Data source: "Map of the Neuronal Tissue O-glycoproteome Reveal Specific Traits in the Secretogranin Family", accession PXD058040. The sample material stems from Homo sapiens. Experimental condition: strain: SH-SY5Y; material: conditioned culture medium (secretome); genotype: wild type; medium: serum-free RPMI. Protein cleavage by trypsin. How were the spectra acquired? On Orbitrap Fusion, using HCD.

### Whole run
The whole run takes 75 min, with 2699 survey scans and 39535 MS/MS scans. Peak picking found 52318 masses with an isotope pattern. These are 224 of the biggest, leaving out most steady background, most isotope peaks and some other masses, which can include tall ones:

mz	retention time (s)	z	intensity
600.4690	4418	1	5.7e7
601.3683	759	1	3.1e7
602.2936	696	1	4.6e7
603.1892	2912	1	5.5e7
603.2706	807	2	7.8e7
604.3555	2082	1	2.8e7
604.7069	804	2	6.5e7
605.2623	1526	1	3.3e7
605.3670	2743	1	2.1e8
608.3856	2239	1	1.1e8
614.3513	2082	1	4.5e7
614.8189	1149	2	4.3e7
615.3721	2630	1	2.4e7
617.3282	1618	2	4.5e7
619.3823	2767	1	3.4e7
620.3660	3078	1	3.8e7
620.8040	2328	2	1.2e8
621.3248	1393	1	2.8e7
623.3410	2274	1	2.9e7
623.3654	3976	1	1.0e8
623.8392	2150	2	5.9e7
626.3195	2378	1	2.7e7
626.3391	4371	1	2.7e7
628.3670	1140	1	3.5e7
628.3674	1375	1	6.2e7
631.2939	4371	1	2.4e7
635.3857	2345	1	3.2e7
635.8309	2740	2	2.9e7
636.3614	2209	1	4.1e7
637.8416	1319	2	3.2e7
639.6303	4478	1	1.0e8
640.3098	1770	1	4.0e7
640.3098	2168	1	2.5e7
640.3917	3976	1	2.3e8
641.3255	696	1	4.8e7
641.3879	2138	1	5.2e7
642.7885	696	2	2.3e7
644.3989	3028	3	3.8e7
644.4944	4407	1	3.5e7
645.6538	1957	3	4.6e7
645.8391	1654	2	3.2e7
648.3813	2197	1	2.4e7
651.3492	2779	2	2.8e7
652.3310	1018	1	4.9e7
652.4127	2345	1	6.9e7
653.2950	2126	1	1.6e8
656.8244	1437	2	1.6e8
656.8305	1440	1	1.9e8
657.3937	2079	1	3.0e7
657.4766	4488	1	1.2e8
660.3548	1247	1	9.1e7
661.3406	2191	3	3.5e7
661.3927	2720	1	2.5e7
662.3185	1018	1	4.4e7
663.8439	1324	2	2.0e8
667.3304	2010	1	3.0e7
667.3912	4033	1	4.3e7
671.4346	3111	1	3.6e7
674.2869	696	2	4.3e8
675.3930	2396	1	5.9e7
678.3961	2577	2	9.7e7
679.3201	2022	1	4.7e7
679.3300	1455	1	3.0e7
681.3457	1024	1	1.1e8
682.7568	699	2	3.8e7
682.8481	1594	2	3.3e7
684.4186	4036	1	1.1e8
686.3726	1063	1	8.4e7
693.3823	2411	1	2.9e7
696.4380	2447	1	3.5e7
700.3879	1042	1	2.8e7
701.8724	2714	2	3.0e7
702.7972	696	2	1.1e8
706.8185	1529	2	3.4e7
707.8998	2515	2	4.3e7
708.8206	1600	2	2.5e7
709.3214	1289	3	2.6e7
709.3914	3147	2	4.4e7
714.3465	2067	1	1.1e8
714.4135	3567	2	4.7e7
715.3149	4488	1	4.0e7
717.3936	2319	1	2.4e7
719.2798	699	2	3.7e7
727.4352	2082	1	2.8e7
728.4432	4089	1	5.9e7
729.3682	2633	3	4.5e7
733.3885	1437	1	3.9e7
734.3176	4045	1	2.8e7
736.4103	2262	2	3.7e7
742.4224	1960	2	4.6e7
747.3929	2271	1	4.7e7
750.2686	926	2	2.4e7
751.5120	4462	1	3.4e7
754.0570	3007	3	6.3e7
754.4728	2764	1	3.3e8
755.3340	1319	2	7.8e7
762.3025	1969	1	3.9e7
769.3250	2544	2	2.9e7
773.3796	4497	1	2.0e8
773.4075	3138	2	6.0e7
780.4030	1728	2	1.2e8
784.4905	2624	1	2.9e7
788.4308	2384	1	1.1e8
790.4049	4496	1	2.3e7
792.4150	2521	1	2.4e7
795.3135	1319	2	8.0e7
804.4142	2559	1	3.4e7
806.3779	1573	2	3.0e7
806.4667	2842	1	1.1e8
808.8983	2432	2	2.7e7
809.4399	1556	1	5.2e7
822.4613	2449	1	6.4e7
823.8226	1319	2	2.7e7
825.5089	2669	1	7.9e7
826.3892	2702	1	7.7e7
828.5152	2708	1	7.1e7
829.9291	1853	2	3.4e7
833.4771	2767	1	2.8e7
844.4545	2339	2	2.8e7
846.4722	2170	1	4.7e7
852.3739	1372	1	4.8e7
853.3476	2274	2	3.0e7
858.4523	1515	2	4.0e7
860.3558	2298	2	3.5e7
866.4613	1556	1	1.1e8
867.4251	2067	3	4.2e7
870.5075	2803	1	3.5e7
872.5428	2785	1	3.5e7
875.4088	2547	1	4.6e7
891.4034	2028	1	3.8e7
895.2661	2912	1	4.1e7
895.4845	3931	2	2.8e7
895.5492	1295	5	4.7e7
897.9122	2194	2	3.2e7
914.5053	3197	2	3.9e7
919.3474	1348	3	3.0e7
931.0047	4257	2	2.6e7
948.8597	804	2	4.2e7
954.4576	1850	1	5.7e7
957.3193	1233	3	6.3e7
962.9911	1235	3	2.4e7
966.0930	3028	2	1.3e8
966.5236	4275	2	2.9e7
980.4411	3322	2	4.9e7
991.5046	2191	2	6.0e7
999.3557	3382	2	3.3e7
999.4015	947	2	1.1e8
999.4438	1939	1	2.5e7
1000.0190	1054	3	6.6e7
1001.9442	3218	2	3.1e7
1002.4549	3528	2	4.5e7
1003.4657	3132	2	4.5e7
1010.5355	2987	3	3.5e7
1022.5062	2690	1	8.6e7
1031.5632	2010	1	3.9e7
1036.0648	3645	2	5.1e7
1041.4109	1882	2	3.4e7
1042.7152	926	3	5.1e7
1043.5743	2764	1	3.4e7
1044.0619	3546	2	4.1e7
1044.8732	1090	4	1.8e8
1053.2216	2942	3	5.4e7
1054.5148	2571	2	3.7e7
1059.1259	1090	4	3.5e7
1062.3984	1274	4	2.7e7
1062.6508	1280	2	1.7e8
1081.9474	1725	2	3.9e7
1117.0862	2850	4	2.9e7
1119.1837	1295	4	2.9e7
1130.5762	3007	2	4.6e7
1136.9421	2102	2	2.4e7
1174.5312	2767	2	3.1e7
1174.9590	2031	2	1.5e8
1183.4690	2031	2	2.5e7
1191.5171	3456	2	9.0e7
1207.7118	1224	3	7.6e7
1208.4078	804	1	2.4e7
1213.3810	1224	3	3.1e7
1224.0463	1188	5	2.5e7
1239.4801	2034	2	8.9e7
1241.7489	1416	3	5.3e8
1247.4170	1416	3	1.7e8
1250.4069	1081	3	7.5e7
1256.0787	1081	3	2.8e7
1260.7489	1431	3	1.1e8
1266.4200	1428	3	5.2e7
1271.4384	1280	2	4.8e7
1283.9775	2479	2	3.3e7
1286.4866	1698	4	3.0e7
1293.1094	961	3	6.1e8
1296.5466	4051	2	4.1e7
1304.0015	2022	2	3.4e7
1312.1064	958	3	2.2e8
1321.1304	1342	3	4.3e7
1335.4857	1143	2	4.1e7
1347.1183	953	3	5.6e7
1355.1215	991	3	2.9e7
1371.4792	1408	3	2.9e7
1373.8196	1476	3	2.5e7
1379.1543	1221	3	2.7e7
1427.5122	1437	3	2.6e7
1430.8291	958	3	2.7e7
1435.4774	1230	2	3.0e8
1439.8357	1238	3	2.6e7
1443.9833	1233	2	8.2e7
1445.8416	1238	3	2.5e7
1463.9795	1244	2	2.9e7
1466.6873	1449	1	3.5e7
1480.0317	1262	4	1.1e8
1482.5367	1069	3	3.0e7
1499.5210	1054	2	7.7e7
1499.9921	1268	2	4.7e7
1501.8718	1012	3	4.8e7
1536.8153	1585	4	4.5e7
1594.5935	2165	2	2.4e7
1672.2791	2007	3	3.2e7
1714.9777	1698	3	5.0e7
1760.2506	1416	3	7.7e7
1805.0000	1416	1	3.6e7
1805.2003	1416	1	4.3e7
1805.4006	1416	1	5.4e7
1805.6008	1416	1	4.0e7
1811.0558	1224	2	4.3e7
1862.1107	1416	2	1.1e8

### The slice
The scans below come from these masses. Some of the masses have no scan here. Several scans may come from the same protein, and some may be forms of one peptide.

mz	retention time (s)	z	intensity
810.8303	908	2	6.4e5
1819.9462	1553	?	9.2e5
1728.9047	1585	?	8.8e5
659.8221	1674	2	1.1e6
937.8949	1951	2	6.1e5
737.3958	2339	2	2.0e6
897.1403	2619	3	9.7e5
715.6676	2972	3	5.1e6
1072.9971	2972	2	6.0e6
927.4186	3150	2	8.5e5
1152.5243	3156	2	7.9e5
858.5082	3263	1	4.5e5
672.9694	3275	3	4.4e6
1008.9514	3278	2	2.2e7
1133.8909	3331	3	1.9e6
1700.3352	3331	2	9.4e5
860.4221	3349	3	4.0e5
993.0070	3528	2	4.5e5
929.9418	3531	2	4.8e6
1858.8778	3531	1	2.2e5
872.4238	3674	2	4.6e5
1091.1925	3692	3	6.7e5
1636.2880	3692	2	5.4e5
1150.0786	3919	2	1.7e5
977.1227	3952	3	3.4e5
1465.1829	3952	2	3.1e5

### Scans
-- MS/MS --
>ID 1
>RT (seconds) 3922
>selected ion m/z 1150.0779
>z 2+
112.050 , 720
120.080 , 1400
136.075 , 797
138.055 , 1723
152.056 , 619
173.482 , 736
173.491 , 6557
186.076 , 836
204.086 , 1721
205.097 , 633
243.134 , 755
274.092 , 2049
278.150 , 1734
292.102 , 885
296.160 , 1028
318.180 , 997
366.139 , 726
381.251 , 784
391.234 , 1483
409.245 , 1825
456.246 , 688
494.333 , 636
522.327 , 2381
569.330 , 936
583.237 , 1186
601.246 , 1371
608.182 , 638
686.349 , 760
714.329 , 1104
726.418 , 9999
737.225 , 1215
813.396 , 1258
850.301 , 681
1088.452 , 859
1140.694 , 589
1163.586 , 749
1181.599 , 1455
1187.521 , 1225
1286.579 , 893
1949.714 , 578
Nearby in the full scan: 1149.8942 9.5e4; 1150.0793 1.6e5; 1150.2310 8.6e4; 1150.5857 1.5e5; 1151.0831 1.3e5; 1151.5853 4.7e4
Putative peptide: EGEDAVIVC[Carbamidomethyl]DVVSSLPPTIIW [good]
Protein: Neural cell adhesion molecule 1 (NCAM1, P13591)
Peak identities: y1+ (205.097), PPT-H2O internal (278.150), PPT internal (296.160), y2+ (318.180), LPPT internal (409.245), PPTII internal (522.327), b6-H2O+ (583.237), b6+ (601.246), b7+ (714.329), y6+ (726.418), b8+ (813.396), b10+ (1088.452), b11+ (1187.521), b12+ (1286.579)

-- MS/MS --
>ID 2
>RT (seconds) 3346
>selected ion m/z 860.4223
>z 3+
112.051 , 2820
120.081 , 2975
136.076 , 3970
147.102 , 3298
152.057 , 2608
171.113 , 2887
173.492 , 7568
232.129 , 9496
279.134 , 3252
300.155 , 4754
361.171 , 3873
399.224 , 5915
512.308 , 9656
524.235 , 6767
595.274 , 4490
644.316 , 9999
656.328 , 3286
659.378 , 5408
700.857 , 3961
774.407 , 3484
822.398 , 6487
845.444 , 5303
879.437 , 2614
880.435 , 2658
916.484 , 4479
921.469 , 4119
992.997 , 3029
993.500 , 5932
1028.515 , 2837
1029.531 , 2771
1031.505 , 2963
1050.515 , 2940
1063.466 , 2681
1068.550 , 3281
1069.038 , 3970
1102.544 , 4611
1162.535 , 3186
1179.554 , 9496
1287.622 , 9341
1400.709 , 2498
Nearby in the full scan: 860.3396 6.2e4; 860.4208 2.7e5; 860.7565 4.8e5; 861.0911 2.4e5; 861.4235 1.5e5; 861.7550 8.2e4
Putative peptide: VAEVLFDAADANAIEEVNLAYENV [firm]
Protein: Cytoplasmic dynein 1 heavy chain 1 (DYNC1H1, Q14204)
Peak identities: F immonium (120.081), Y immonium (136.076), b2+ (171.113), y2+ (232.129), b3+ (300.155), y3+ (361.171), b4+ (399.224), b5+ (512.308), y4+ (524.235), y5+ (595.274), b6+ (659.378), b7+ (774.407), y7+ (822.398), b8+ (845.444), b9+ (916.484), y8+ (921.469), b10+ (1031.505), y9+ (1050.515), b11+ (1102.544), y10-NH3+ (1162.535), y10+ (1179.554), b13+ (1287.622), b14+ (1400.709)

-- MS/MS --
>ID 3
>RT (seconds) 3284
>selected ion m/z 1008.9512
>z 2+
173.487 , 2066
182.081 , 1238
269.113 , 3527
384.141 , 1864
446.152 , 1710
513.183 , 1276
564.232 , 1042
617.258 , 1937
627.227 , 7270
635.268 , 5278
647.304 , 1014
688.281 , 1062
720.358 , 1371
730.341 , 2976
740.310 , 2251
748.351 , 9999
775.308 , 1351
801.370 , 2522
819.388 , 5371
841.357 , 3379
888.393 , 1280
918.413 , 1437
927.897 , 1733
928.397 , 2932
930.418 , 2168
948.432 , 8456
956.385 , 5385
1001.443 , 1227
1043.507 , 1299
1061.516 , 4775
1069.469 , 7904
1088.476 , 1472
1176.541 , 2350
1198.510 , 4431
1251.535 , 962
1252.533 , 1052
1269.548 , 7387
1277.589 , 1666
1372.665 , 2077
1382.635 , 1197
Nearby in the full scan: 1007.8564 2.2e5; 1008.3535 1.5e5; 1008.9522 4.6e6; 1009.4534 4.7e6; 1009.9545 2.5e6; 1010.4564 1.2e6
Putative peptide: TAFDEAIAELDTLNEDSY [firm]
Protein: 14-3-3 protein theta (YWHAQ, P27348)
Peak identities: y1+ (182.081), y2+ (269.113), y3+ (384.141), NEDS internal (446.152), y4+ (513.183), b5+ (564.232), b6-H2O+ (617.258), y5+ (627.227), b6+ (635.268), a7+ (720.358), b7-H2O+ (730.341), y6+ (740.310), b7+ (748.351), b8+ (819.388), y7+ (841.357), b9-H2O+ (930.418), b9+ (948.432), y8+ (956.385), b10-H2O+ (1043.507), b10+ (1061.516), y9+ (1069.469), b11+ (1176.541), y10+ (1198.510), y11-H2O+ (1251.535), y11-NH3+ (1252.533), y11+ (1269.548), b12+ (1277.589), b13-H2O+ (1372.665), y12+ (1382.635)

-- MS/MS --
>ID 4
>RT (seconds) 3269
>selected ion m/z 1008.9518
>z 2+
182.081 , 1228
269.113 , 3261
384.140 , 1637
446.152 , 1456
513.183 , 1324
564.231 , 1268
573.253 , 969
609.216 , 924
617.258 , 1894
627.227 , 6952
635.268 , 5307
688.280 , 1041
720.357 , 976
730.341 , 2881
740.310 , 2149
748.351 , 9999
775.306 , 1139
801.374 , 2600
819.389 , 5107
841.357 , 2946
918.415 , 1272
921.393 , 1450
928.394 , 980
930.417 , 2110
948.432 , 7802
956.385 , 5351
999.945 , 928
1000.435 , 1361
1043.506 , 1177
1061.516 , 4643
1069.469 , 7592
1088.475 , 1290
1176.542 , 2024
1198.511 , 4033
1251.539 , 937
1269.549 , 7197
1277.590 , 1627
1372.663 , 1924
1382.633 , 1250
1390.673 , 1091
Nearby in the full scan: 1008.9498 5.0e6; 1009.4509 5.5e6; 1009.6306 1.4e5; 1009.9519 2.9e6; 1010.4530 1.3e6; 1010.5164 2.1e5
The same precursor as scan 3 and at about the same time. Recurring here: scan 3's y5+, y6+, y7+, y8+, y9+, y10+, y11+ and y12+.
Putative peptide: TAFDEAIAELDTLNEDSY [firm]
Protein: 14-3-3 protein theta (YWHAQ, P27348)
Peak identities: y1+ (182.081), y2+ (269.113), y3+ (384.140), NEDS internal (446.152), y4+ (513.183), b5+ (564.231), y5-H2O+ (609.216), b6-H2O+ (617.258), y5+ (627.227), b6+ (635.268), a7+ (720.357), b7-H2O+ (730.341), y6+ (740.310), b7+ (748.351), b8-H2O+ (801.374), b8+ (819.389), y7+ (841.357), b9-H2O+ (930.417), b9+ (948.432), y8+ (956.385), p-H2O++ (999.945), p-NH3++ (1000.435), b10-H2O+ (1043.506), b10+ (1061.516), y9+ (1069.469), b11+ (1176.542), y10+ (1198.511), y11-H2O+ (1251.539), y11+ (1269.549), b12+ (1277.590), b13-H2O+ (1372.663), y12+ (1382.633), b13+ (1390.673)

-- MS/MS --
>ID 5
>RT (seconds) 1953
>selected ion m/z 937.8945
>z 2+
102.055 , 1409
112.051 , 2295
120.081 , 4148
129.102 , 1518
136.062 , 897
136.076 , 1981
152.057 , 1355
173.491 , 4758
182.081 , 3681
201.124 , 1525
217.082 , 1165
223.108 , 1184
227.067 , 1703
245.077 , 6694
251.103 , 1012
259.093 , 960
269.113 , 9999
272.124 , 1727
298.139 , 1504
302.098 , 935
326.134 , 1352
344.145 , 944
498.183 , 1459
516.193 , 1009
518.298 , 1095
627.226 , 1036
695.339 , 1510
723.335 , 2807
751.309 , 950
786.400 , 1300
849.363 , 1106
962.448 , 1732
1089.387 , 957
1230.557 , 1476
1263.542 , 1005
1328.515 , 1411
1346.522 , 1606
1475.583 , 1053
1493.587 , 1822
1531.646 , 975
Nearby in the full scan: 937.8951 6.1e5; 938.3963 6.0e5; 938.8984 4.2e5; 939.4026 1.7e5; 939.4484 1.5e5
Putative peptide: EDVGDEGEEEKEFISY [firm]
Protein: Cytoplasmic dynein 1 heavy chain 1 (DYNC1H1, Q14204)
Peak identities: a1+ (102.055), F immonium (120.081), Y immonium (136.076), y1+ (182.081), IS internal (201.124), a2+ (217.082), b2-H2O+ (227.067), b2+ (245.077), y2-H2O+ (251.103), EE internal (259.093), y2+ (269.113), DVG internal (272.124), GDE internal (302.098), b3-H2O+ (326.134), b3+ (344.145), b5-H2O+ (498.183), b5+ (516.193), KEFI internal (518.298), b6-H2O+ (627.226), y6+ (786.400), b10+ (1089.387), y10+ (1230.557), b12-H2O+ (1328.515), b12+ (1346.522), b13-H2O+ (1475.583), b13+ (1493.587), y13+ (1531.646)

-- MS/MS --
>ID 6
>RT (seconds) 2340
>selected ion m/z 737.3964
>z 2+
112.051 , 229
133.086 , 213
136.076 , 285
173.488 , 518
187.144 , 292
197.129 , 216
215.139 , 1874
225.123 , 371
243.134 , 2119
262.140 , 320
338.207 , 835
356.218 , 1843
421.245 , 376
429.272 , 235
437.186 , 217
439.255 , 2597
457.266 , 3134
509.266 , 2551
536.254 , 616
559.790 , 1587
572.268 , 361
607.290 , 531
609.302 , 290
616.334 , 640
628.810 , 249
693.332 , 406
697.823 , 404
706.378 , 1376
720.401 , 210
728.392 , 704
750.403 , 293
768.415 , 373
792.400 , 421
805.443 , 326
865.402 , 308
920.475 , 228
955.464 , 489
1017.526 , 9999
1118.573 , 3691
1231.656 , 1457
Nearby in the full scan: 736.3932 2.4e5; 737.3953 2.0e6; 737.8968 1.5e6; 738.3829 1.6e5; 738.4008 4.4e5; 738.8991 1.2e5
Putative peptide: EIITPDVPFTVDK [firm]
Protein: Calsyntenin-1 (CLSTN1, O94985)
Peak identities: VP internal (197.129), a2+ (215.139), b2-H2O+ (225.123), b2+ (243.134), y2+ (262.140), b3-H2O+ (338.207), b3+ (356.218), a4+ (429.272), b4-H2O+ (439.255), b4+ (457.266), y9++ (509.266), y10++ (559.790), y11++ (616.334), y6+ (706.378), p-H2O++ (728.392), b7-H2O+ (750.403), b7+ (768.415), y7+ (805.443), y8+ (920.475), y9+ (1017.526), y10+ (1118.573), y11+ (1231.656)

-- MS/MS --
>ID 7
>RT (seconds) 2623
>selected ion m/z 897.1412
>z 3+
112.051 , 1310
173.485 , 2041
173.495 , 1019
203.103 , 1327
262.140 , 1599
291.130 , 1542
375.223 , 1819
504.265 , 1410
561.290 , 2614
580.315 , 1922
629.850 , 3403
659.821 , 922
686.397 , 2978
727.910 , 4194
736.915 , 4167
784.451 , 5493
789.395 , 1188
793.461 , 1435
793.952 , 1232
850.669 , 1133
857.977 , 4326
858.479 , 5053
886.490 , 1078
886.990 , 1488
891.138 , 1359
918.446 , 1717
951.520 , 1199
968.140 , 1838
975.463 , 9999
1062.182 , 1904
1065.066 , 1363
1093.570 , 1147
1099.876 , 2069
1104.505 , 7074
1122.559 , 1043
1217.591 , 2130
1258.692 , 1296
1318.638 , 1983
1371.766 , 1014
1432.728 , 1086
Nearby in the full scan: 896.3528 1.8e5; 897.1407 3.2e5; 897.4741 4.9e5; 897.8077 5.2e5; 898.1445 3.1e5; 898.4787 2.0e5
Putative peptide: GVQIQAHPSQLVLTLEGEDLGELDK [firm]
Protein: Calsyntenin-1 (CLSTN1, O94985)
Peak identities: y2+ (262.140), y3+ (375.223), y4+ (504.265), y5+ (561.290), b11++ (580.315), b12++ (629.850), y12++ (659.821), b13++ (686.397), b14-H2O++ (727.910), b14++ (736.915), b15-H2O++ (784.451), y7+ (789.395), b15++ (793.461), b16++ (857.977), b16++ isotope (858.479), b17++ (886.490), b17++ isotope (886.990), p-H2O+++ (891.138), y8+ (918.446), y9+ (975.463), b20++ (1065.066), b21++ (1093.570), y10+ (1104.505), y11+ (1217.591), b12+ (1258.692), y12+ (1318.638), b13+ (1371.766)

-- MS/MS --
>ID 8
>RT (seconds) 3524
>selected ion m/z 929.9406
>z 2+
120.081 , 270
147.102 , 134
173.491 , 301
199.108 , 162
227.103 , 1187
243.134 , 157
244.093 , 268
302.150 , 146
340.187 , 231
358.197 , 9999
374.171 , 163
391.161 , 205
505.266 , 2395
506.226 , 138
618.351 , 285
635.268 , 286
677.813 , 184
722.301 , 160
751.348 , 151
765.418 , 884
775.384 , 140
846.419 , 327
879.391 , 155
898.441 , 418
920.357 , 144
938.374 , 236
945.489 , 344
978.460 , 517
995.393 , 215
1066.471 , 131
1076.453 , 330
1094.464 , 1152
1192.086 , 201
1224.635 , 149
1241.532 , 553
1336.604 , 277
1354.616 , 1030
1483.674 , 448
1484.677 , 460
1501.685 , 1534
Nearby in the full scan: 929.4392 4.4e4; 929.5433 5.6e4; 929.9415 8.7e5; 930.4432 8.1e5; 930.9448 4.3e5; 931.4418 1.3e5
Putative peptide: AASEFESSEGVFLFPEL [firm]
Protein: Calsyntenin-1 (CLSTN1, O94985)
Peak identities: F immonium (120.081), PE-CO internal (199.108), PE internal (227.103), y2-H2O+ (243.134), y3-H2O+ (340.187), y3+ (358.197), FPE internal (374.171), y4+ (505.266), b5+ (506.226), y5+ (618.351), b6+ (635.268), b7+ (722.301), y6+ (765.418), b9-H2O+ (920.357), b9+ (938.374), b10+ (995.393), a11+ (1066.471), b11-H2O+ (1076.453), b11+ (1094.464), b12+ (1241.532), b13-H2O+ (1336.604), b13+ (1354.616), b14-H2O+ (1483.674), b14-H2O+ isotope (1484.677), b14+ (1501.685)

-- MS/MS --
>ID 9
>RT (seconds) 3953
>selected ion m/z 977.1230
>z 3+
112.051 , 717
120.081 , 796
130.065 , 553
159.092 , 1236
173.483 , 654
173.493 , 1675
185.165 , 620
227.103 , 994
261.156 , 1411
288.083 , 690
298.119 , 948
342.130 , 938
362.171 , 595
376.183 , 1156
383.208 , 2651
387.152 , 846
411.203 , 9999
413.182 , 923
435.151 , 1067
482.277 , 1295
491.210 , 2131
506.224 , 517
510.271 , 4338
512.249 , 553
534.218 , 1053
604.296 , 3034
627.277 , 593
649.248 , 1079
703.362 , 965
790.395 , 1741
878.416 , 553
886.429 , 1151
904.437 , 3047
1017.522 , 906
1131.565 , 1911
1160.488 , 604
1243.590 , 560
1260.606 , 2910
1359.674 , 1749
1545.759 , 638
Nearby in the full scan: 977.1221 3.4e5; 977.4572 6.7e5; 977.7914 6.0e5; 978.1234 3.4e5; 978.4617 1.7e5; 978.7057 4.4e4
Putative peptide: [Gln->pyro-Glu]-QWIVFDGDVDPEWVENLNSVLDDNK [firm]
Protein: Cytoplasmic dynein 1 heavy chain 1 (DYNC1H1, Q14204)
Peak identities: F immonium (120.081), W immonium (159.092), PE internal (227.103), y2+ (261.156), DGD internal (288.083), b2+ (298.119), DPE internal (342.130), VFD internal (362.171), y3+ (376.183), a3+ (383.208), DGDV internal (387.152), b3+ (411.203), PEW internal (413.182), FDGD internal (435.151), a4+ (482.277), y4+ (491.210), b4+ (510.271), PEWV internal (512.249), y5+ (604.296), y6+ (703.362), y7+ (790.395), y15++ (886.429), y8+ (904.437), y9+ (1017.522), y10+ (1131.565), y11-NH3+ (1243.590), y11+ (1260.606), y12+ (1359.674), y13+ (1545.759)

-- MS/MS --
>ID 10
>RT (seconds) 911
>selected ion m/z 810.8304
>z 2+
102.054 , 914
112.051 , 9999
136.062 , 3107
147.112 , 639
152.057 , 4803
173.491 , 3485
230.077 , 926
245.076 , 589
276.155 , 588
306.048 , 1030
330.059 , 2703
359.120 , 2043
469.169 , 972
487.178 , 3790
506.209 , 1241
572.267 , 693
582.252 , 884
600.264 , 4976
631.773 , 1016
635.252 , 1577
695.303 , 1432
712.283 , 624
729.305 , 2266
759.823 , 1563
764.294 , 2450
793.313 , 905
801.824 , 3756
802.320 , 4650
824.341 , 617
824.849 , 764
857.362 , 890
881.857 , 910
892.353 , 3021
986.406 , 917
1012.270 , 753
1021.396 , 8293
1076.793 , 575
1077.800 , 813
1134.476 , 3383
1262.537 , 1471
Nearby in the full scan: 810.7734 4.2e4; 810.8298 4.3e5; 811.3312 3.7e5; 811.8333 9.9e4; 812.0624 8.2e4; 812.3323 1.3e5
Putative peptide: [Carbamidomethyl]-DGEQIEQEEDDEK [fair] or D[Carbamidomethyl]GEQIEQEEDDEK [speculative]
The doubt is over which residue is modified.
Protein: Neural cell adhesion molecule 1 (NCAM1, P13591), if the peptide is right
Peak identities, taking the likeliest candidate: E immonium (102.054), y1+ (147.112), b2+ (230.077), ED internal (245.076), y2+ (276.155), b3+ (359.120), b4-H2O+ (469.169), b4+ (487.178), y4+ (506.209), a5+ (572.267), b5-H2O+ (582.252), b5+ (600.264), y10++ (631.773), y5+ (635.252), b6-NH3+ (712.283), b6+ (729.305), y6+ (764.294), p-H2O++ (801.824), p-NH3++ (802.320), b7+ (857.362), y7+ (892.353), b8+ (986.406), y8+ (1021.396), y9+ (1134.476), y10+ (1262.537)

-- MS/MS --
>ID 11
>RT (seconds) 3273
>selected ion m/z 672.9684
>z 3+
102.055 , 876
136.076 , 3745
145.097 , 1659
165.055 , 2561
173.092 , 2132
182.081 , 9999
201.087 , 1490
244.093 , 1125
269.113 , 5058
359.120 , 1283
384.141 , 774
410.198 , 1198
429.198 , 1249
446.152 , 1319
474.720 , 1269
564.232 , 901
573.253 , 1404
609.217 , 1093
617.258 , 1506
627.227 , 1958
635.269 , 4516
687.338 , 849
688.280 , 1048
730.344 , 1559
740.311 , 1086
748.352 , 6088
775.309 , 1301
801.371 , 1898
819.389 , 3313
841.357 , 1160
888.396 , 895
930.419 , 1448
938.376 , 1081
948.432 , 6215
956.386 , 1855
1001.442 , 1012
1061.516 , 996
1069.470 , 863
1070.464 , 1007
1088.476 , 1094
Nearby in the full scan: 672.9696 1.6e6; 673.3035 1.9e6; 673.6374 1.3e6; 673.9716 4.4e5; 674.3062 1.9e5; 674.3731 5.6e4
Same neutral mass as scan 3, in a different charge state and at about the same time. The peaks in common include that scan's y1+, y2+, y3+, y5+, y6+, y7+, y8+ and y9+.
Putative peptide: TAFDEAIAELDTLNEDSY [firm]
Protein: 14-3-3 protein theta (YWHAQ, P27348)
Peak identities: E immonium (102.055), Y immonium (136.076), a2+ (145.097), b2+ (173.092), y1+ (182.081), EA internal (201.087), NE internal (244.093), y2+ (269.113), NED internal (359.120), y3+ (384.141), DEAI internal (429.198), NEDS internal (446.152), b5+ (564.232), y5-H2O+ (609.217), b6-H2O+ (617.258), y5+ (627.227), b6+ (635.269), b7-H2O+ (730.344), y6+ (740.311), b7+ (748.352), b8-H2O+ (801.371), b8+ (819.389), y7+ (841.357), b9-H2O+ (930.419), y8-H2O+ (938.376), b9+ (948.432), y8+ (956.386), b10+ (1061.516), y9+ (1069.470), y9+ isotope (1070.464)

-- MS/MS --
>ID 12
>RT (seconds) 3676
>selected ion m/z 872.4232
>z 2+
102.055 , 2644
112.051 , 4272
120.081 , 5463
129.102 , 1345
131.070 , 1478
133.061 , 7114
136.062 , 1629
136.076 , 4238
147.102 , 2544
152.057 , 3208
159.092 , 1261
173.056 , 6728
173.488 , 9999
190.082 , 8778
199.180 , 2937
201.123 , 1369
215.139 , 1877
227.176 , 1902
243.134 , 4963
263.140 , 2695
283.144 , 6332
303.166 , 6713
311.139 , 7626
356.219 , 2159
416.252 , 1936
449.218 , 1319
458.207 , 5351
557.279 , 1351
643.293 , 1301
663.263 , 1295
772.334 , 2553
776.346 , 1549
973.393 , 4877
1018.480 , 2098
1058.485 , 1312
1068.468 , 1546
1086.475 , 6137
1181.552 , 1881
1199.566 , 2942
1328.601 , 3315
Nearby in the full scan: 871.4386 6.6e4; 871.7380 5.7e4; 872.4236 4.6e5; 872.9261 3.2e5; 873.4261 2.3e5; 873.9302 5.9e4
Putative peptide: FYFVGDEDLLEIIGN [good]
Protein: Cytoplasmic dynein 1 heavy chain 1 (DYNC1H1, Q14204)
Peak identities: E immonium (102.055), F immonium (120.081), y1+ (133.061), Y immonium (136.076), y2-NH3+ (173.056), y2+ (190.082), LL-CO internal (199.180), LE-CO internal (215.139), LL internal (227.176), LE internal (243.134), a2+ (283.144), y3+ (303.166), b2+ (311.139), LLE internal (356.219), y4+ (416.252), b3+ (458.207), b4+ (557.279), b8+ (973.393), a9+ (1058.485), b9-H2O+ (1068.468), b9+ (1086.475), b10-H2O+ (1181.552), b10+ (1199.566), b11+ (1328.601)

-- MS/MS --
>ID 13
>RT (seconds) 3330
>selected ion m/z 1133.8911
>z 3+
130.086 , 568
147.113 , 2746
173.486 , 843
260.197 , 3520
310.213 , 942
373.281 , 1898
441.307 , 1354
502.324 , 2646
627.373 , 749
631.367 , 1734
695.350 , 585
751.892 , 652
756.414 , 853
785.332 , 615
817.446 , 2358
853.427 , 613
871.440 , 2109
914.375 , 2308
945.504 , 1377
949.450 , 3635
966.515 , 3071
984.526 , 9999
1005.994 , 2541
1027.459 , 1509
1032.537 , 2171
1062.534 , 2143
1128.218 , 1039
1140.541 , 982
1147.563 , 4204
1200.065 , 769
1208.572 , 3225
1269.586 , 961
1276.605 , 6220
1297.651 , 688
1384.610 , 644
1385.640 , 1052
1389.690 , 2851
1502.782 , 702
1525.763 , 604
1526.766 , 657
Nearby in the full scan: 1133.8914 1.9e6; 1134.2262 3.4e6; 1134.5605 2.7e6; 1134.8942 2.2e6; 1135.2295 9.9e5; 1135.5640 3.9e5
Putative peptide: LTIIGEEDLPSEEVDQELIEDSQWEEILK [firm]
Protein: 3'(2'),5'-bisphosphate nucleotidase 1 (BPNT1, O95861)
Peak identities: y1-NH3+ (130.086), y1+ (147.113), y2+ (260.197), b3-H2O+ (310.213), y3+ (373.281), b4+ (441.307), y4+ (502.324), b6+ (627.373), y5+ (631.367), y11++ (695.350), y12++ (751.892), b7+ (756.414), y6+ (817.446), b8-H2O+ (853.427), b8+ (871.440), y7+ (945.504), b9-H2O+ (966.515), b9+ (984.526), y8+ (1032.537), p-NH3+++ (1128.218), y9+ (1147.563), y20-NH3++ (1200.065), y20++ (1208.572), y10+ (1276.605), b12+ (1297.651), y11+ (1389.690), y12+ (1502.782), b14+ (1525.763), b14+ isotope (1526.766)

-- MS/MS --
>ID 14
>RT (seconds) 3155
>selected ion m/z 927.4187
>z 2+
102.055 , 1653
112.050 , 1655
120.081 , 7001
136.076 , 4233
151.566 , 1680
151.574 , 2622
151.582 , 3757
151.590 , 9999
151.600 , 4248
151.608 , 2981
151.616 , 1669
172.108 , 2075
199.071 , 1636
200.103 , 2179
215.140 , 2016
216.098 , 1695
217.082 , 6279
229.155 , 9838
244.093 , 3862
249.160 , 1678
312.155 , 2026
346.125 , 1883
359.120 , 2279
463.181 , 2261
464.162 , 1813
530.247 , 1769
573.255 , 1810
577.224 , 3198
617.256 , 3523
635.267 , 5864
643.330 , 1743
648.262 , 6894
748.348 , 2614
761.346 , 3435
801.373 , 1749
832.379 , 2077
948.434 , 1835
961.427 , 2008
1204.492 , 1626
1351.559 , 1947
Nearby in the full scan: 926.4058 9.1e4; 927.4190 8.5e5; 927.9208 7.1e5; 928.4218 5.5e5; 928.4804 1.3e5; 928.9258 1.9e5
Against scan 11, this peptide measures about 163.06 Da lighter. Recurring here: that scan's b6+, b7+ and b9+. Shifted by that mass: that scan's y5+ to 464.162 (y4+ here).
Putative peptide: TAFDEAIAELDTLNEDS [good]
Protein: 14-3-3 protein theta (YWHAQ, P27348)
Peak identities: E immonium (102.055), F immonium (120.081), y4+ (464.162), b6-H2O+ (617.256), b6+ (635.267), b7+ (748.348), b8-H2O+ (801.373), b9+ (948.434)

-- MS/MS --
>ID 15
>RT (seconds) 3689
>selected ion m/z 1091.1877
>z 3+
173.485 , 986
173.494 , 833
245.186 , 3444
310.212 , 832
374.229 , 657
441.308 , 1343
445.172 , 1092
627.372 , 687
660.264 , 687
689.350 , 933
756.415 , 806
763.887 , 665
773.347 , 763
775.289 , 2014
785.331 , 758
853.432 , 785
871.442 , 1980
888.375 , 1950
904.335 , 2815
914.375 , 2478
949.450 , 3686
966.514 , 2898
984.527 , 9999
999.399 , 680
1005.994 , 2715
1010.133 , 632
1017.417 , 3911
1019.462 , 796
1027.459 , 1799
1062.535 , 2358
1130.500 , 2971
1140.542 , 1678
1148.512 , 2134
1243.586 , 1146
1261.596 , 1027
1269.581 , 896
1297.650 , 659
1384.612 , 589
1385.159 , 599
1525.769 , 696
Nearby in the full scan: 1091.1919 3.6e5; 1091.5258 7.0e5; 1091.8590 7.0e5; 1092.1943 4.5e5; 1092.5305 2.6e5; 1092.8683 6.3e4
Compared with scan 13, this peptide measures about 128.11 Da lighter. The peaks in common include that scan's b4+, b6+, b7+, b8+, b9+, b12+ and b14+. Shifted by that mass: that scan's y6+ to 689.350 (y5+ here), y9+ to 1019.462 (y8+ here), y10+ to 1148.512 (y9+ here), y11+ to 1261.596 (y10+ here).
Putative peptide: LTIIGEEDLPSEEVDQELIEDSQWEEIL [good]
Protein: 3'(2'),5'-bisphosphate nucleotidase 1 (BPNT1, O95861)
Peak identities: y2+ (245.186), b3-H2O+ (310.212), y3+ (374.229), b4+ (441.308), WEE internal (445.172), b6+ (627.372), y5+ (689.350), b7+ (756.415), b8-H2O+ (853.432), b8+ (871.442), b9-H2O+ (966.514), b9+ (984.527), y8+ (1019.462), y9-H2O+ (1130.500), y9+ (1148.512), y10-H2O+ (1243.586), y10+ (1261.596), b12+ (1297.650), b14+ (1525.769)

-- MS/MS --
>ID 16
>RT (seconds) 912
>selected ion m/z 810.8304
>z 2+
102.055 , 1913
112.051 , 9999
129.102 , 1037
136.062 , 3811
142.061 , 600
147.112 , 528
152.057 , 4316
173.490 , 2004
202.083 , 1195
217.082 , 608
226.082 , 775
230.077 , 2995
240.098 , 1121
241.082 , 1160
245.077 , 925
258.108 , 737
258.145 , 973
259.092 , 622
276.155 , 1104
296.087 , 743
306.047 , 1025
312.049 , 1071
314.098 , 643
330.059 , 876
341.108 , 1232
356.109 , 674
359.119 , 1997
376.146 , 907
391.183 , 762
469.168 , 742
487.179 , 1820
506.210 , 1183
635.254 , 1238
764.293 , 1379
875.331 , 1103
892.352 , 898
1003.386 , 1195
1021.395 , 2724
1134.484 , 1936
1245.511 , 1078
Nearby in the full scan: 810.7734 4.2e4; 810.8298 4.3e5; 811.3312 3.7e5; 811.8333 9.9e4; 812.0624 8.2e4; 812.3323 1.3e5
Putative peptide: [Carbamidomethyl]-DGEQIEQEEDDEK [tentative] or D[Carbamidomethyl]GEQIEQEEDDEK [speculative]
The doubt is over which residue is modified.
Protein: Neural cell adhesion molecule 1 (NCAM1, P13591), if the peptide is right
Peak identities, taking the likeliest candidate: E immonium (102.055), y1-H2O+ (129.102), y1+ (147.112), a2+ (202.083), ED-CO internal (217.082), b2+ (230.077), EQ-H2O internal (240.098), EE-H2O internal (241.082), ED internal (245.077), EQ internal (258.108), y2-H2O+ (258.145), EE internal (259.092), y2+ (276.155), b3-H2O+ (341.108), b3+ (359.119), y3+ (391.183), b4-H2O+ (469.168), b4+ (487.179), y4+ (506.210), y5+ (635.254), y6+ (764.293), y7-NH3+ (875.331), y7+ (892.352), y8-H2O+ (1003.386), y8+ (1021.395), y9+ (1134.484), y10-NH3+ (1245.511)

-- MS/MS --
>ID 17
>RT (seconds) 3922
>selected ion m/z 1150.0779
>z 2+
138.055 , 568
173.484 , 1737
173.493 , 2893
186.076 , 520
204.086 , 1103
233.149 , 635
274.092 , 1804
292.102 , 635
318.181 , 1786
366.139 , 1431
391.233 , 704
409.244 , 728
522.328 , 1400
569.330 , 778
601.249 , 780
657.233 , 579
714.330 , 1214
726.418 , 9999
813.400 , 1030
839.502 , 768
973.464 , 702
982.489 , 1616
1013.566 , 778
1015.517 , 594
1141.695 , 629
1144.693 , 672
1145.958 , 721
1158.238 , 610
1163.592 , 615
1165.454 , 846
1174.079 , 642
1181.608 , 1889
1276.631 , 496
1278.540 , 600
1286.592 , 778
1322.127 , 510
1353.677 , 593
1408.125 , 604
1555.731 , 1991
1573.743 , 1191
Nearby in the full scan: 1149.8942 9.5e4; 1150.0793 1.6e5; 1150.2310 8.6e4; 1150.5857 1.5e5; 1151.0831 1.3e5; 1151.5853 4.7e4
The same precursor as scan 1 and at about the same time. Recurring here: scan 1's b6+, b7+, b8+, b12+, y2+ and y6+.
Putative peptide: EGEDAVIVC[Carbamidomethyl]DVVSSLPPTIIW [good]
Protein: Neural cell adhesion molecule 1 (NCAM1, P13591)
Peak identities: y2+ (318.181), LPPT internal (409.244), PPTII internal (522.328), b6+ (601.249), b7+ (714.330), y6+ (726.418), b8+ (813.400), y7+ (839.502), y9+ (1013.566), b12+ (1286.592), b15-H2O+ (1555.731), b15+ (1573.743)

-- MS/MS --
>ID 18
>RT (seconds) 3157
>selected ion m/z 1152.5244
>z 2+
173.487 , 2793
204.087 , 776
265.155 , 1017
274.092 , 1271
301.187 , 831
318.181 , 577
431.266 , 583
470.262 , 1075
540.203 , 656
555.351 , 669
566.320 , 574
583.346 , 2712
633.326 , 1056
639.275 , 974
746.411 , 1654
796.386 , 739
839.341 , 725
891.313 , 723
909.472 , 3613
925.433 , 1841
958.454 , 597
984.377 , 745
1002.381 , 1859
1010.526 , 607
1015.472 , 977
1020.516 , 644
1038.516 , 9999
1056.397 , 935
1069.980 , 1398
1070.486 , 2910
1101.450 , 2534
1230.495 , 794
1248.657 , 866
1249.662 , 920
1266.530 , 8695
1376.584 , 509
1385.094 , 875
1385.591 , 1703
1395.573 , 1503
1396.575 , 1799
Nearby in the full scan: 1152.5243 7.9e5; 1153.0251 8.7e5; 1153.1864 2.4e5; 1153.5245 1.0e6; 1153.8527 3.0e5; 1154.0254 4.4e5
Putative peptide: FVAISDLYEPIDDGC[Carbamidomethyl]ESQVF [good]
Protein: Rab GDP dissociation inhibitor alpha (GDI1, P31150)
Peak identities: y2+ (265.155), b3+ (318.181), b4+ (431.266), b6+ (633.326), b7+ (746.411), b8+ (909.472), a9+ (1010.526), b9+ (1038.516), y9+ (1056.397), b11+ (1248.657), b11+ isotope (1249.662), y11+ (1266.530), y12+ (1395.573), y12+ isotope (1396.575)

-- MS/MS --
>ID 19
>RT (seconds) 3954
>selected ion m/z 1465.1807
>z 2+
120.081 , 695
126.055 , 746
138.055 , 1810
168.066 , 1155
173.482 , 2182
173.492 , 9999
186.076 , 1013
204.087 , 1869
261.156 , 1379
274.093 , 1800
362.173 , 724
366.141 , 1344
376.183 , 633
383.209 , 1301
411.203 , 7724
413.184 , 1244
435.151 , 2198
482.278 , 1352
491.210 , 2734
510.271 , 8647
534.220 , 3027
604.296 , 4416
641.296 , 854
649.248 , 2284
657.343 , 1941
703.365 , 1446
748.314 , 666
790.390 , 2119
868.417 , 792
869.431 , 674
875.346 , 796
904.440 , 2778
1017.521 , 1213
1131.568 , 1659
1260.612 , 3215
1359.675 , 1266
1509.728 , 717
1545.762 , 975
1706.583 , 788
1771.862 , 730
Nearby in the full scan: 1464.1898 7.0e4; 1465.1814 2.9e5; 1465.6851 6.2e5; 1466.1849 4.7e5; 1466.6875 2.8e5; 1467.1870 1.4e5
The same neutral mass as scan 9, in a different charge state and at about the same time. Shared peaks include scan 9's y6+, y7+, y8+, y9+, y10+, y11+, y12+ and y13+.
Putative peptide: [Gln->pyro-Glu]-QWIVFDGDVDPEWVENLNSVLDDNK [firm]
Protein: Cytoplasmic dynein 1 heavy chain 1 (DYNC1H1, Q14204)
Peak identities: F immonium (120.081), y2+ (261.156), VFD internal (362.173), y3+ (376.183), a3+ (383.209), b3+ (411.203), PEW internal (413.184), FDGD internal (435.151), a4+ (482.278), y4+ (491.210), b4+ (510.271), y5+ (604.296), PEWVE internal (641.296), b5+ (657.343), y6+ (703.365), y7+ (790.390), y8+ (904.440), y9+ (1017.521), y10+ (1131.568), y11+ (1260.612), y12+ (1359.675), y13+ (1545.762), y15+ (1771.862)

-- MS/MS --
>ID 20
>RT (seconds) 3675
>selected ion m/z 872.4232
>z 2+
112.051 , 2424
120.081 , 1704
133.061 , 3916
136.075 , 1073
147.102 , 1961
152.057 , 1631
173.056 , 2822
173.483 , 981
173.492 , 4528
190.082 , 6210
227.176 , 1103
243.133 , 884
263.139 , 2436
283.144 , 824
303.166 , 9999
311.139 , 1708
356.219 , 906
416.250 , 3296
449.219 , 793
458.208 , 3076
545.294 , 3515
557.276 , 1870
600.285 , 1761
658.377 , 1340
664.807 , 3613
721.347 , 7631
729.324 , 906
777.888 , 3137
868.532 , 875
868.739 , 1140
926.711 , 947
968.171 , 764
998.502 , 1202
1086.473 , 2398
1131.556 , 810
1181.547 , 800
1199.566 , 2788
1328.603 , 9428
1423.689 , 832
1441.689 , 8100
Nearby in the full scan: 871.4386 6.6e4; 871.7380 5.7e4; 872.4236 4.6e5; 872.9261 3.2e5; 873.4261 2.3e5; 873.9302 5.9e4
The same precursor as scan 12 and at about the same time. Recurring here: scan 12's b4+, b9+, b10+, b11+, y1+, y2+, y3+ and y4+.
Putative peptide: FYFVGDEDLLEIIGN [good]
Protein: Cytoplasmic dynein 1 heavy chain 1 (DYNC1H1, Q14204)
Peak identities: F immonium (120.081), y1+ (133.061), Y immonium (136.075), y2-NH3+ (173.056), y2+ (190.082), LL internal (227.176), LE internal (243.133), a2+ (283.144), y3+ (303.166), b2+ (311.139), LLE internal (356.219), y4+ (416.250), b3+ (458.208), y5+ (545.294), b4+ (557.276), y6+ (658.377), b6+ (729.324), y9-NH3+ (998.502), b9+ (1086.473), b10-H2O+ (1181.547), b10+ (1199.566), b11+ (1328.603), b12-H2O+ (1423.689), b12+ (1441.689)

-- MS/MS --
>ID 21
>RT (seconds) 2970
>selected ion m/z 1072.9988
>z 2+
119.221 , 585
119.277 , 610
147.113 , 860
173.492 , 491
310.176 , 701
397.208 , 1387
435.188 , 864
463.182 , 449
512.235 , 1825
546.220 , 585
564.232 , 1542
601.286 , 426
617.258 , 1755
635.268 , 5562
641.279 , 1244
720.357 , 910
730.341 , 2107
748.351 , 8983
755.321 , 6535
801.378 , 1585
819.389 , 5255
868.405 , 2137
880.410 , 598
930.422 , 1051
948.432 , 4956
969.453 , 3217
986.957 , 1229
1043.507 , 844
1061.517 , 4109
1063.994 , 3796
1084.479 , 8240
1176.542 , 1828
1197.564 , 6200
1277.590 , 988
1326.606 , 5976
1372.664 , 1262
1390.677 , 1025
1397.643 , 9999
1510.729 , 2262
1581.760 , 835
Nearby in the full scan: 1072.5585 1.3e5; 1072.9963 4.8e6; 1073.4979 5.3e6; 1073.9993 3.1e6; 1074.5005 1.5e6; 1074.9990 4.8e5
Compared with scan 4, the neutral mass is about 128.09 Da heavier. Shared peaks include scan 4's b6+, b7+, b8+, b9+, b10+, b11+, b12+ and b13+. Shifted by that mass: scan 4's y1+ to 310.176 (y2+ here), y2+ to 397.208 (y3+ here), y3+ to 512.235 (y4+ here), y4+ to 641.279 (y5+ here), y5+ to 755.321 (y6+ here).
Putative peptide: TAFDEAIAELDTLNEDSYK [firm]
Protein: 14-3-3 protein theta (YWHAQ, P27348)
Peak identities: y1+ (147.113), y2+ (310.176), y3+ (397.208), b4+ (435.188), AFDE internal (463.182), y4+ (512.235), b5-H2O+ (546.220), b5+ (564.232), b6-H2O+ (617.258), b6+ (635.268), y5+ (641.279), a7+ (720.357), b7-H2O+ (730.341), b7+ (748.351), y6+ (755.321), b8-H2O+ (801.378), b8+ (819.389), y7+ (868.405), b9-H2O+ (930.422), b9+ (948.432), y8+ (969.453), y17++ (986.957), b10-H2O+ (1043.507), b10+ (1061.517), p-H2O++ (1063.994), y9+ (1084.479), b11+ (1176.542), y10+ (1197.564), b12+ (1277.590), y11+ (1326.606), b13-H2O+ (1372.664), b13+ (1390.677), y12+ (1397.643), y13+ (1510.729), y14+ (1581.760)

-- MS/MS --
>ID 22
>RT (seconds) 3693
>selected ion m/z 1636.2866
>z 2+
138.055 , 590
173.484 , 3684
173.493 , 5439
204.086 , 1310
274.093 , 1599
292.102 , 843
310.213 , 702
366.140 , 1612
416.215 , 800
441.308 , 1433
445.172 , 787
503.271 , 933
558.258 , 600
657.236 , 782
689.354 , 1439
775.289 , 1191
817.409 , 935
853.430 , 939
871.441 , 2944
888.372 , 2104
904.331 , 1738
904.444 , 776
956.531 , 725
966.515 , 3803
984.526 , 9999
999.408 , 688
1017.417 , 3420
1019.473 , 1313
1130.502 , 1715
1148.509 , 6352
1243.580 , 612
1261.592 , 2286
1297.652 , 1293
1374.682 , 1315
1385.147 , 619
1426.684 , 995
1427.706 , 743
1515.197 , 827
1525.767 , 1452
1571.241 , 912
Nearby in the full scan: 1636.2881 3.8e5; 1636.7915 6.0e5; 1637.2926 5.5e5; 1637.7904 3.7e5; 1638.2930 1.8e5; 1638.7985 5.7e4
Same neutral mass as scan 15, at another charge and at about the same time. The peaks in common include that scan's b8+, b9+, b12+, b14+, y5+, y8+, y9+ and y10+.
Putative peptide: LTIIGEEDLPSEEVDQELIEDSQWEEIL [firm]
Protein: 3'(2'),5'-bisphosphate nucleotidase 1 (BPNT1, O95861)
Peak identities: b3-H2O+ (310.213), b4+ (441.308), WEE internal (445.172), y4+ (503.271), WEEI internal (558.258), y5+ (689.354), y6+ (817.409), b8-H2O+ (853.430), b8+ (871.441), y7+ (904.444), a9+ (956.531), b9-H2O+ (966.515), b9+ (984.526), y8+ (1019.473), y9-H2O+ (1130.502), y9+ (1148.509), y10-H2O+ (1243.580), y10+ (1261.592), b12+ (1297.652), y11+ (1374.682), b13+ (1426.684), b14+ (1525.767)

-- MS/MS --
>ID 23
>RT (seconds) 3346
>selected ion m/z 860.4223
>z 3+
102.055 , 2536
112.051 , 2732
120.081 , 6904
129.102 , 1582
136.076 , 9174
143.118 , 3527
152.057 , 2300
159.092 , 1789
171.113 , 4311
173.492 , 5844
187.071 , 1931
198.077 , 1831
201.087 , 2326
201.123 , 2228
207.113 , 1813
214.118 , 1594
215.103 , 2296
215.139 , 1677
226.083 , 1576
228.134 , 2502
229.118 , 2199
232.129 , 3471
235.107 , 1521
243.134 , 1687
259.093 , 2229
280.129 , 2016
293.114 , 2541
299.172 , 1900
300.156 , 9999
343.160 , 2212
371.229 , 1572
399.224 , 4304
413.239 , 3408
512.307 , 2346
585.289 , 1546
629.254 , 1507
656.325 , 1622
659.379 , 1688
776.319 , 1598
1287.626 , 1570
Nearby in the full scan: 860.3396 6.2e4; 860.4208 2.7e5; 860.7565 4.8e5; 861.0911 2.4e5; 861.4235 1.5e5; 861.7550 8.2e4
Same precursor as scan 2 and at about the same time. Recurring here: that scan's b2+, b3+, b4+, b5+, b6+, b13+ and y2+.
Putative peptide: VAEVLFDAADANAIEEVNLAYENV [good]
Protein: Cytoplasmic dynein 1 heavy chain 1 (DYNC1H1, Q14204)
Peak identities: E immonium (102.055), F immonium (120.081), Y immonium (136.076), a2+ (143.118), b2+ (171.113), DA internal (187.071), AE internal (201.087), EV-CO internal (201.123), AY-CO internal (207.113), y2-H2O+ (214.118), y2-NH3+ (215.103), IE-CO internal (215.139), NL internal (228.134), EV internal (229.118), y2+ (232.129), AY internal (235.107), IE internal (243.134), EE internal (259.093), YE internal (293.114), NAI internal (299.172), b3+ (300.156), y3-H2O+ (343.160), a4+ (371.229), b4+ (399.224), AEVL internal (413.239), b5+ (512.307), b6+ (659.379), b13+ (1287.626)

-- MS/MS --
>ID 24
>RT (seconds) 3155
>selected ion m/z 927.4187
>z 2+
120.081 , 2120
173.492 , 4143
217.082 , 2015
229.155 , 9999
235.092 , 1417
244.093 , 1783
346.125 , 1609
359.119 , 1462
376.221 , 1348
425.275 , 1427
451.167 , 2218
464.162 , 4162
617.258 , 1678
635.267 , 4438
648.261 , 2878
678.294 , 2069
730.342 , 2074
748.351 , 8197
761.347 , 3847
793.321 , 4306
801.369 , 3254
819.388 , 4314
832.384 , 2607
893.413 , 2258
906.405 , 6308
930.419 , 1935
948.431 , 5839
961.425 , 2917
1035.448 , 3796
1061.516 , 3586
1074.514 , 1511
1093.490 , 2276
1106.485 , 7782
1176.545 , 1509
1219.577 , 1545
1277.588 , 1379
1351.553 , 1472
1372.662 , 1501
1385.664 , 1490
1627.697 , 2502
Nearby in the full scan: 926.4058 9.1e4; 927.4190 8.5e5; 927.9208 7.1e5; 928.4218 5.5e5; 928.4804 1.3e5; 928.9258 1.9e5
The same precursor as scan 14 and at about the same time. Recurring here: that scan's b6+, b7+, b9+ and y4+.
Putative peptide: TAFDEAIAELDTLNEDS [good] or TAFDEAIAELDTLNDES [speculative]
These differ by one swap of neighbours.
Protein: 14-3-3 protein theta (YWHAQ, P27348)
Peak identities, taking the likeliest candidate: F immonium (120.081), DT internal (217.082), NE internal (244.093), NED internal (359.119), y4+ (464.162), b6-H2O+ (617.258), b6+ (635.267), y6+ (678.294), b7-H2O+ (730.342), b7+ (748.351), y7+ (793.321), b8+ (819.388), y8+ (906.405), b9-H2O+ (930.419), b9+ (948.431), y9+ (1035.448), b10+ (1061.516), y10+ (1106.485), b11+ (1176.545), y11+ (1219.577), b12+ (1277.588), b13-H2O+ (1372.662)

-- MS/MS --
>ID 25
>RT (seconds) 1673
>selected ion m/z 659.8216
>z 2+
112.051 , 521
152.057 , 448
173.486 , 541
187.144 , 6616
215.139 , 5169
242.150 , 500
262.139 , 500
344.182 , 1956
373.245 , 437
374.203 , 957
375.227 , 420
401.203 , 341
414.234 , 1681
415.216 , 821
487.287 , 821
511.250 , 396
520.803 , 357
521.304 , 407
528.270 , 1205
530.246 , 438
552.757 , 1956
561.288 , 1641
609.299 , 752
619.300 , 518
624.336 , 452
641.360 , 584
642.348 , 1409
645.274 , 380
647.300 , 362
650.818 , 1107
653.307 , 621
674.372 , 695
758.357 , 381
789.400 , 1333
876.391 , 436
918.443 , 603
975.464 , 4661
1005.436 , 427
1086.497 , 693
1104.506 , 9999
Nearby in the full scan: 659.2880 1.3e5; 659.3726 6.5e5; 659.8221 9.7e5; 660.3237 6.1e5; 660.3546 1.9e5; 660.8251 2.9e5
Relative to scan 7, the neutral mass is about 1370.77 Da lighter. The peaks in common include scan 7's y2+, y3+, y5+, y7+, y8+, y9+ and y10+.
Putative peptide: TLEGEDLGELDK [firm]
Protein: Calsyntenin-1 (CLSTN1, O94985)
Peak identities: a2+ (187.144), b2+ (215.139), y2+ (262.139), b3+ (344.182), y3+ (375.227), b4+ (401.203), b5+ (530.246), y10++ (552.757), y5+ (561.288), y11++ (609.299), b6+ (645.274), p-H2O++ (650.818), y6+ (674.372), b7+ (758.357), y7+ (789.400), y8+ (918.443), y9+ (975.464), y10-H2O+ (1086.497), y10+ (1104.506)

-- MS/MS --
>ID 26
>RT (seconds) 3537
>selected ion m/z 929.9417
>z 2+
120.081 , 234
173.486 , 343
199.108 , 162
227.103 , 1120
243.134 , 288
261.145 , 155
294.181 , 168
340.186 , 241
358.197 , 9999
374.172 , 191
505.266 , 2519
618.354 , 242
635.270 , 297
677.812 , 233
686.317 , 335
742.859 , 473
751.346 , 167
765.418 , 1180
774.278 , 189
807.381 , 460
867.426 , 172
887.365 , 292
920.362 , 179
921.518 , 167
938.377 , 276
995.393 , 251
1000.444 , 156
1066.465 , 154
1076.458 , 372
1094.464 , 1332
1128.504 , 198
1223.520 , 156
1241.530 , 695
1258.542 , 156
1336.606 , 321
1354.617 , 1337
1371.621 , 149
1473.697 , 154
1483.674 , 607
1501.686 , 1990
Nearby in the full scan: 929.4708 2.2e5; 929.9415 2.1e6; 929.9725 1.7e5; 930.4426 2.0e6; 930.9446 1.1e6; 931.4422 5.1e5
The same precursor as scan 8 and at about the same time. Recurring here: that scan's b11+, b12+, b13+, b14+, y3+, y4+, y5+ and y6+.
Putative peptide: AASEFESSEGVFLFPEL [firm]
Protein: Calsyntenin-1 (CLSTN1, O94985)
Peak identities: F immonium (120.081), PE-CO internal (199.108), PE internal (227.103), y2-H2O+ (243.134), y2+ (261.145), y3-H2O+ (340.186), y3+ (358.197), FPE internal (374.172), y4+ (505.266), y5+ (618.354), b6+ (635.270), y6+ (765.418), b9-H2O+ (920.362), b9+ (938.377), b10+ (995.393), a11+ (1066.465), b11-H2O+ (1076.458), b11+ (1094.464), b12-H2O+ (1223.520), b12+ (1241.530), b13-H2O+ (1336.606), b13+ (1354.617), a14+ (1473.697), b14-H2O+ (1483.674), b14+ (1501.686)

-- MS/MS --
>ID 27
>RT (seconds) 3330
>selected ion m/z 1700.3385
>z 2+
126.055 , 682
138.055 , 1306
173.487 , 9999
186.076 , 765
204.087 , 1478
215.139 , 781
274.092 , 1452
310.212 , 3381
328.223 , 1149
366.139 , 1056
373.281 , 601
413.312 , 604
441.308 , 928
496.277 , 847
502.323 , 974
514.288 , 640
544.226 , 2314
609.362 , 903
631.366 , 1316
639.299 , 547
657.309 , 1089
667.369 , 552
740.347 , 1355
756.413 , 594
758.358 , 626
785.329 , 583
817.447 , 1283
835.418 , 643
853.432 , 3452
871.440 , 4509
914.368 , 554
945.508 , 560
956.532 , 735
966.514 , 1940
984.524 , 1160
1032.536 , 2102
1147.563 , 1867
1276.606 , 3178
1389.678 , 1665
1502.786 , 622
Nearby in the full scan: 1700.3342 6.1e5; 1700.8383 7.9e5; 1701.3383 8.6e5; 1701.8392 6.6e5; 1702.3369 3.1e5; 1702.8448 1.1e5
The same neutral mass as scan 13, at another charge and at about the same time. The peaks in common include scan 13's y5+, y6+, y7+, y8+, y9+, y10+, y11+ and y12+.
Putative peptide: LTIIGEEDLPSEEVDQELIEDSQWEEILK [firm]
Protein: 3'(2'),5'-bisphosphate nucleotidase 1 (BPNT1, O95861)
Peak identities: b2+ (215.139), b3-H2O+ (310.212), b3+ (328.223), y3+ (373.281), a4+ (413.312), b4+ (441.308), y4+ (502.323), b6-H2O+ (609.362), y5+ (631.366), b7+ (756.413), y6+ (817.447), b8-H2O+ (853.432), b8+ (871.440), y7+ (945.508), a9+ (956.532), b9-H2O+ (966.514), b9+ (984.524), y8+ (1032.536), y9+ (1147.563), y10+ (1276.606), y11+ (1389.678), y12+ (1502.786)

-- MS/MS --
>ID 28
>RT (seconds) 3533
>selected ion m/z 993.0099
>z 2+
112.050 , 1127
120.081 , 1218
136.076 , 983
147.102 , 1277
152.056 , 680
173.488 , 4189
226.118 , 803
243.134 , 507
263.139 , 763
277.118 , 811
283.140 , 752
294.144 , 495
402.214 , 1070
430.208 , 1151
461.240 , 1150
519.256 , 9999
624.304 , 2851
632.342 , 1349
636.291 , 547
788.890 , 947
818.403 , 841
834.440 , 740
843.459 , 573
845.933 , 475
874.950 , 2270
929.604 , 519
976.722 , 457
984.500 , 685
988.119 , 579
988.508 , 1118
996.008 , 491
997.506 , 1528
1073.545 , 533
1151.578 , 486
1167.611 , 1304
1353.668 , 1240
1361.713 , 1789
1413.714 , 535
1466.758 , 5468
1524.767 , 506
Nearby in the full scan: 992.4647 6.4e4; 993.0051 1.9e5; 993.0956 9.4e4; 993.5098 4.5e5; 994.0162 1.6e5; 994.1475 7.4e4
Putative peptide: SPYLYPLYGLGELPQGFA [good]
Protein: Rab GDP dissociation inhibitor alpha (GDI1, P31150) (or a close relative)
Peak identities: F immonium (120.081), Y immonium (136.076), PQ internal (226.118), EL internal (243.134), PQG internal (283.140), y3+ (294.144), PQGF internal (430.208), b4+ (461.240), y5+ (519.256), b5+ (624.304), y6+ (632.342), y8+ (818.403), b7+ (834.440), p-NH3++ (984.500), y10+ (988.508), b8+ (997.506), y11+ (1151.578), b10+ (1167.611), b12+ (1353.668), y13+ (1361.713), b13+ (1466.758), y14+ (1524.767)

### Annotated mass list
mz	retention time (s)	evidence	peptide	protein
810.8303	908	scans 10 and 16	[Carbamidomethyl]-DGEQIEQEEDDEK (uncertain)	NCAM1, if the peptide is right
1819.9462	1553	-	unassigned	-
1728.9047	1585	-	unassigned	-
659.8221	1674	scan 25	TLEGEDLGELDK	CLSTN1
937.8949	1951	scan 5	EDVGDEGEEEKEFISY	DYNC1H1
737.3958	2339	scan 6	EIITPDVPFTVDK	CLSTN1
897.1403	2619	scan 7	GVQIQAHPSQLVLTLEGEDLGELDK	CLSTN1
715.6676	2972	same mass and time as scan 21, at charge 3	TAFDEAIAELDTLNEDSYK	YWHAQ
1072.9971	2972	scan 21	TAFDEAIAELDTLNEDSYK	YWHAQ
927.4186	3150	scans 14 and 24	TAFDEAIAELDTLNEDS	YWHAQ
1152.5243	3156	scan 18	FVAISDLYEPIDDGC[Carbamidomethyl]ESQVF	GDI1
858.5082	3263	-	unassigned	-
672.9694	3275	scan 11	TAFDEAIAELDTLNEDSY	YWHAQ
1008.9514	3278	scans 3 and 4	TAFDEAIAELDTLNEDSY	YWHAQ
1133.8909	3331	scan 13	LTIIGEEDLPSEEVDQELIEDSQWEEILK	BPNT1
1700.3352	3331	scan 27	LTIIGEEDLPSEEVDQELIEDSQWEEILK	BPNT1
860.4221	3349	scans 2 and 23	VAEVLFDAADANAIEEVNLAYENV	DYNC1H1
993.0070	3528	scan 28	SPYLYPLYGLGELPQGFA	GDI1 (or a close relative)
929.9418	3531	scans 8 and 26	AASEFESSEGVFLFPEL	CLSTN1
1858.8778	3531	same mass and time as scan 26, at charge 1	AASEFESSEGVFLFPEL	CLSTN1
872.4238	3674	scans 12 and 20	FYFVGDEDLLEIIGN	DYNC1H1
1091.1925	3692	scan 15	LTIIGEEDLPSEEVDQELIEDSQWEEIL	BPNT1
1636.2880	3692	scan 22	LTIIGEEDLPSEEVDQELIEDSQWEEIL	BPNT1
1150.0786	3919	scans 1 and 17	EGEDAVIVC[Carbamidomethyl]DVVSSLPPTIIW	NCAM1
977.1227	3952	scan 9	[Gln->pyro-Glu]-QWIVFDGDVDPEWVENLNSVLDDNK	DYNC1H1
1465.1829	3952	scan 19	[Gln->pyro-Glu]-QWIVFDGDVDPEWVENLNSVLDDNK	DYNC1H1

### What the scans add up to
- Scans 2, 5, 9, 12, 19, 20 and 23: 4 peptides of Cytoplasmic dynein 1 heavy chain 1 (DYNC1H1, Q14204). These scans cover residues 86-101, 507-530, 1629-1643 and 2299-2323 of its 4646 residues.
- Scans 3, 4, 11, 14, 21 and 24: 3 peptides of 14-3-3 protein theta (YWHAQ, P27348). These scans cover residues 194-212 of its 245 residues.
- Scans 6, 7, 8, 25 and 26: 4 peptides of Calsyntenin-1 (CLSTN1, O94985). These scans cover residues 203-215, 576-600 and 666-682 of its 981 residues.
- Scans 13, 15, 22 and 27: 2 peptides of 3'(2'),5'-bisphosphate nucleotidase 1 (BPNT1, O95861). These scans cover residues 69-97 of its 308 residues.
- Scans 18 and 28: 2 peptides of Rab GDP dissociation inhibitor alpha (GDI1, P31150). These scans cover residues 222-239 and 380-399 of its 447 residues. 1 of the peptides could also come from a close relative.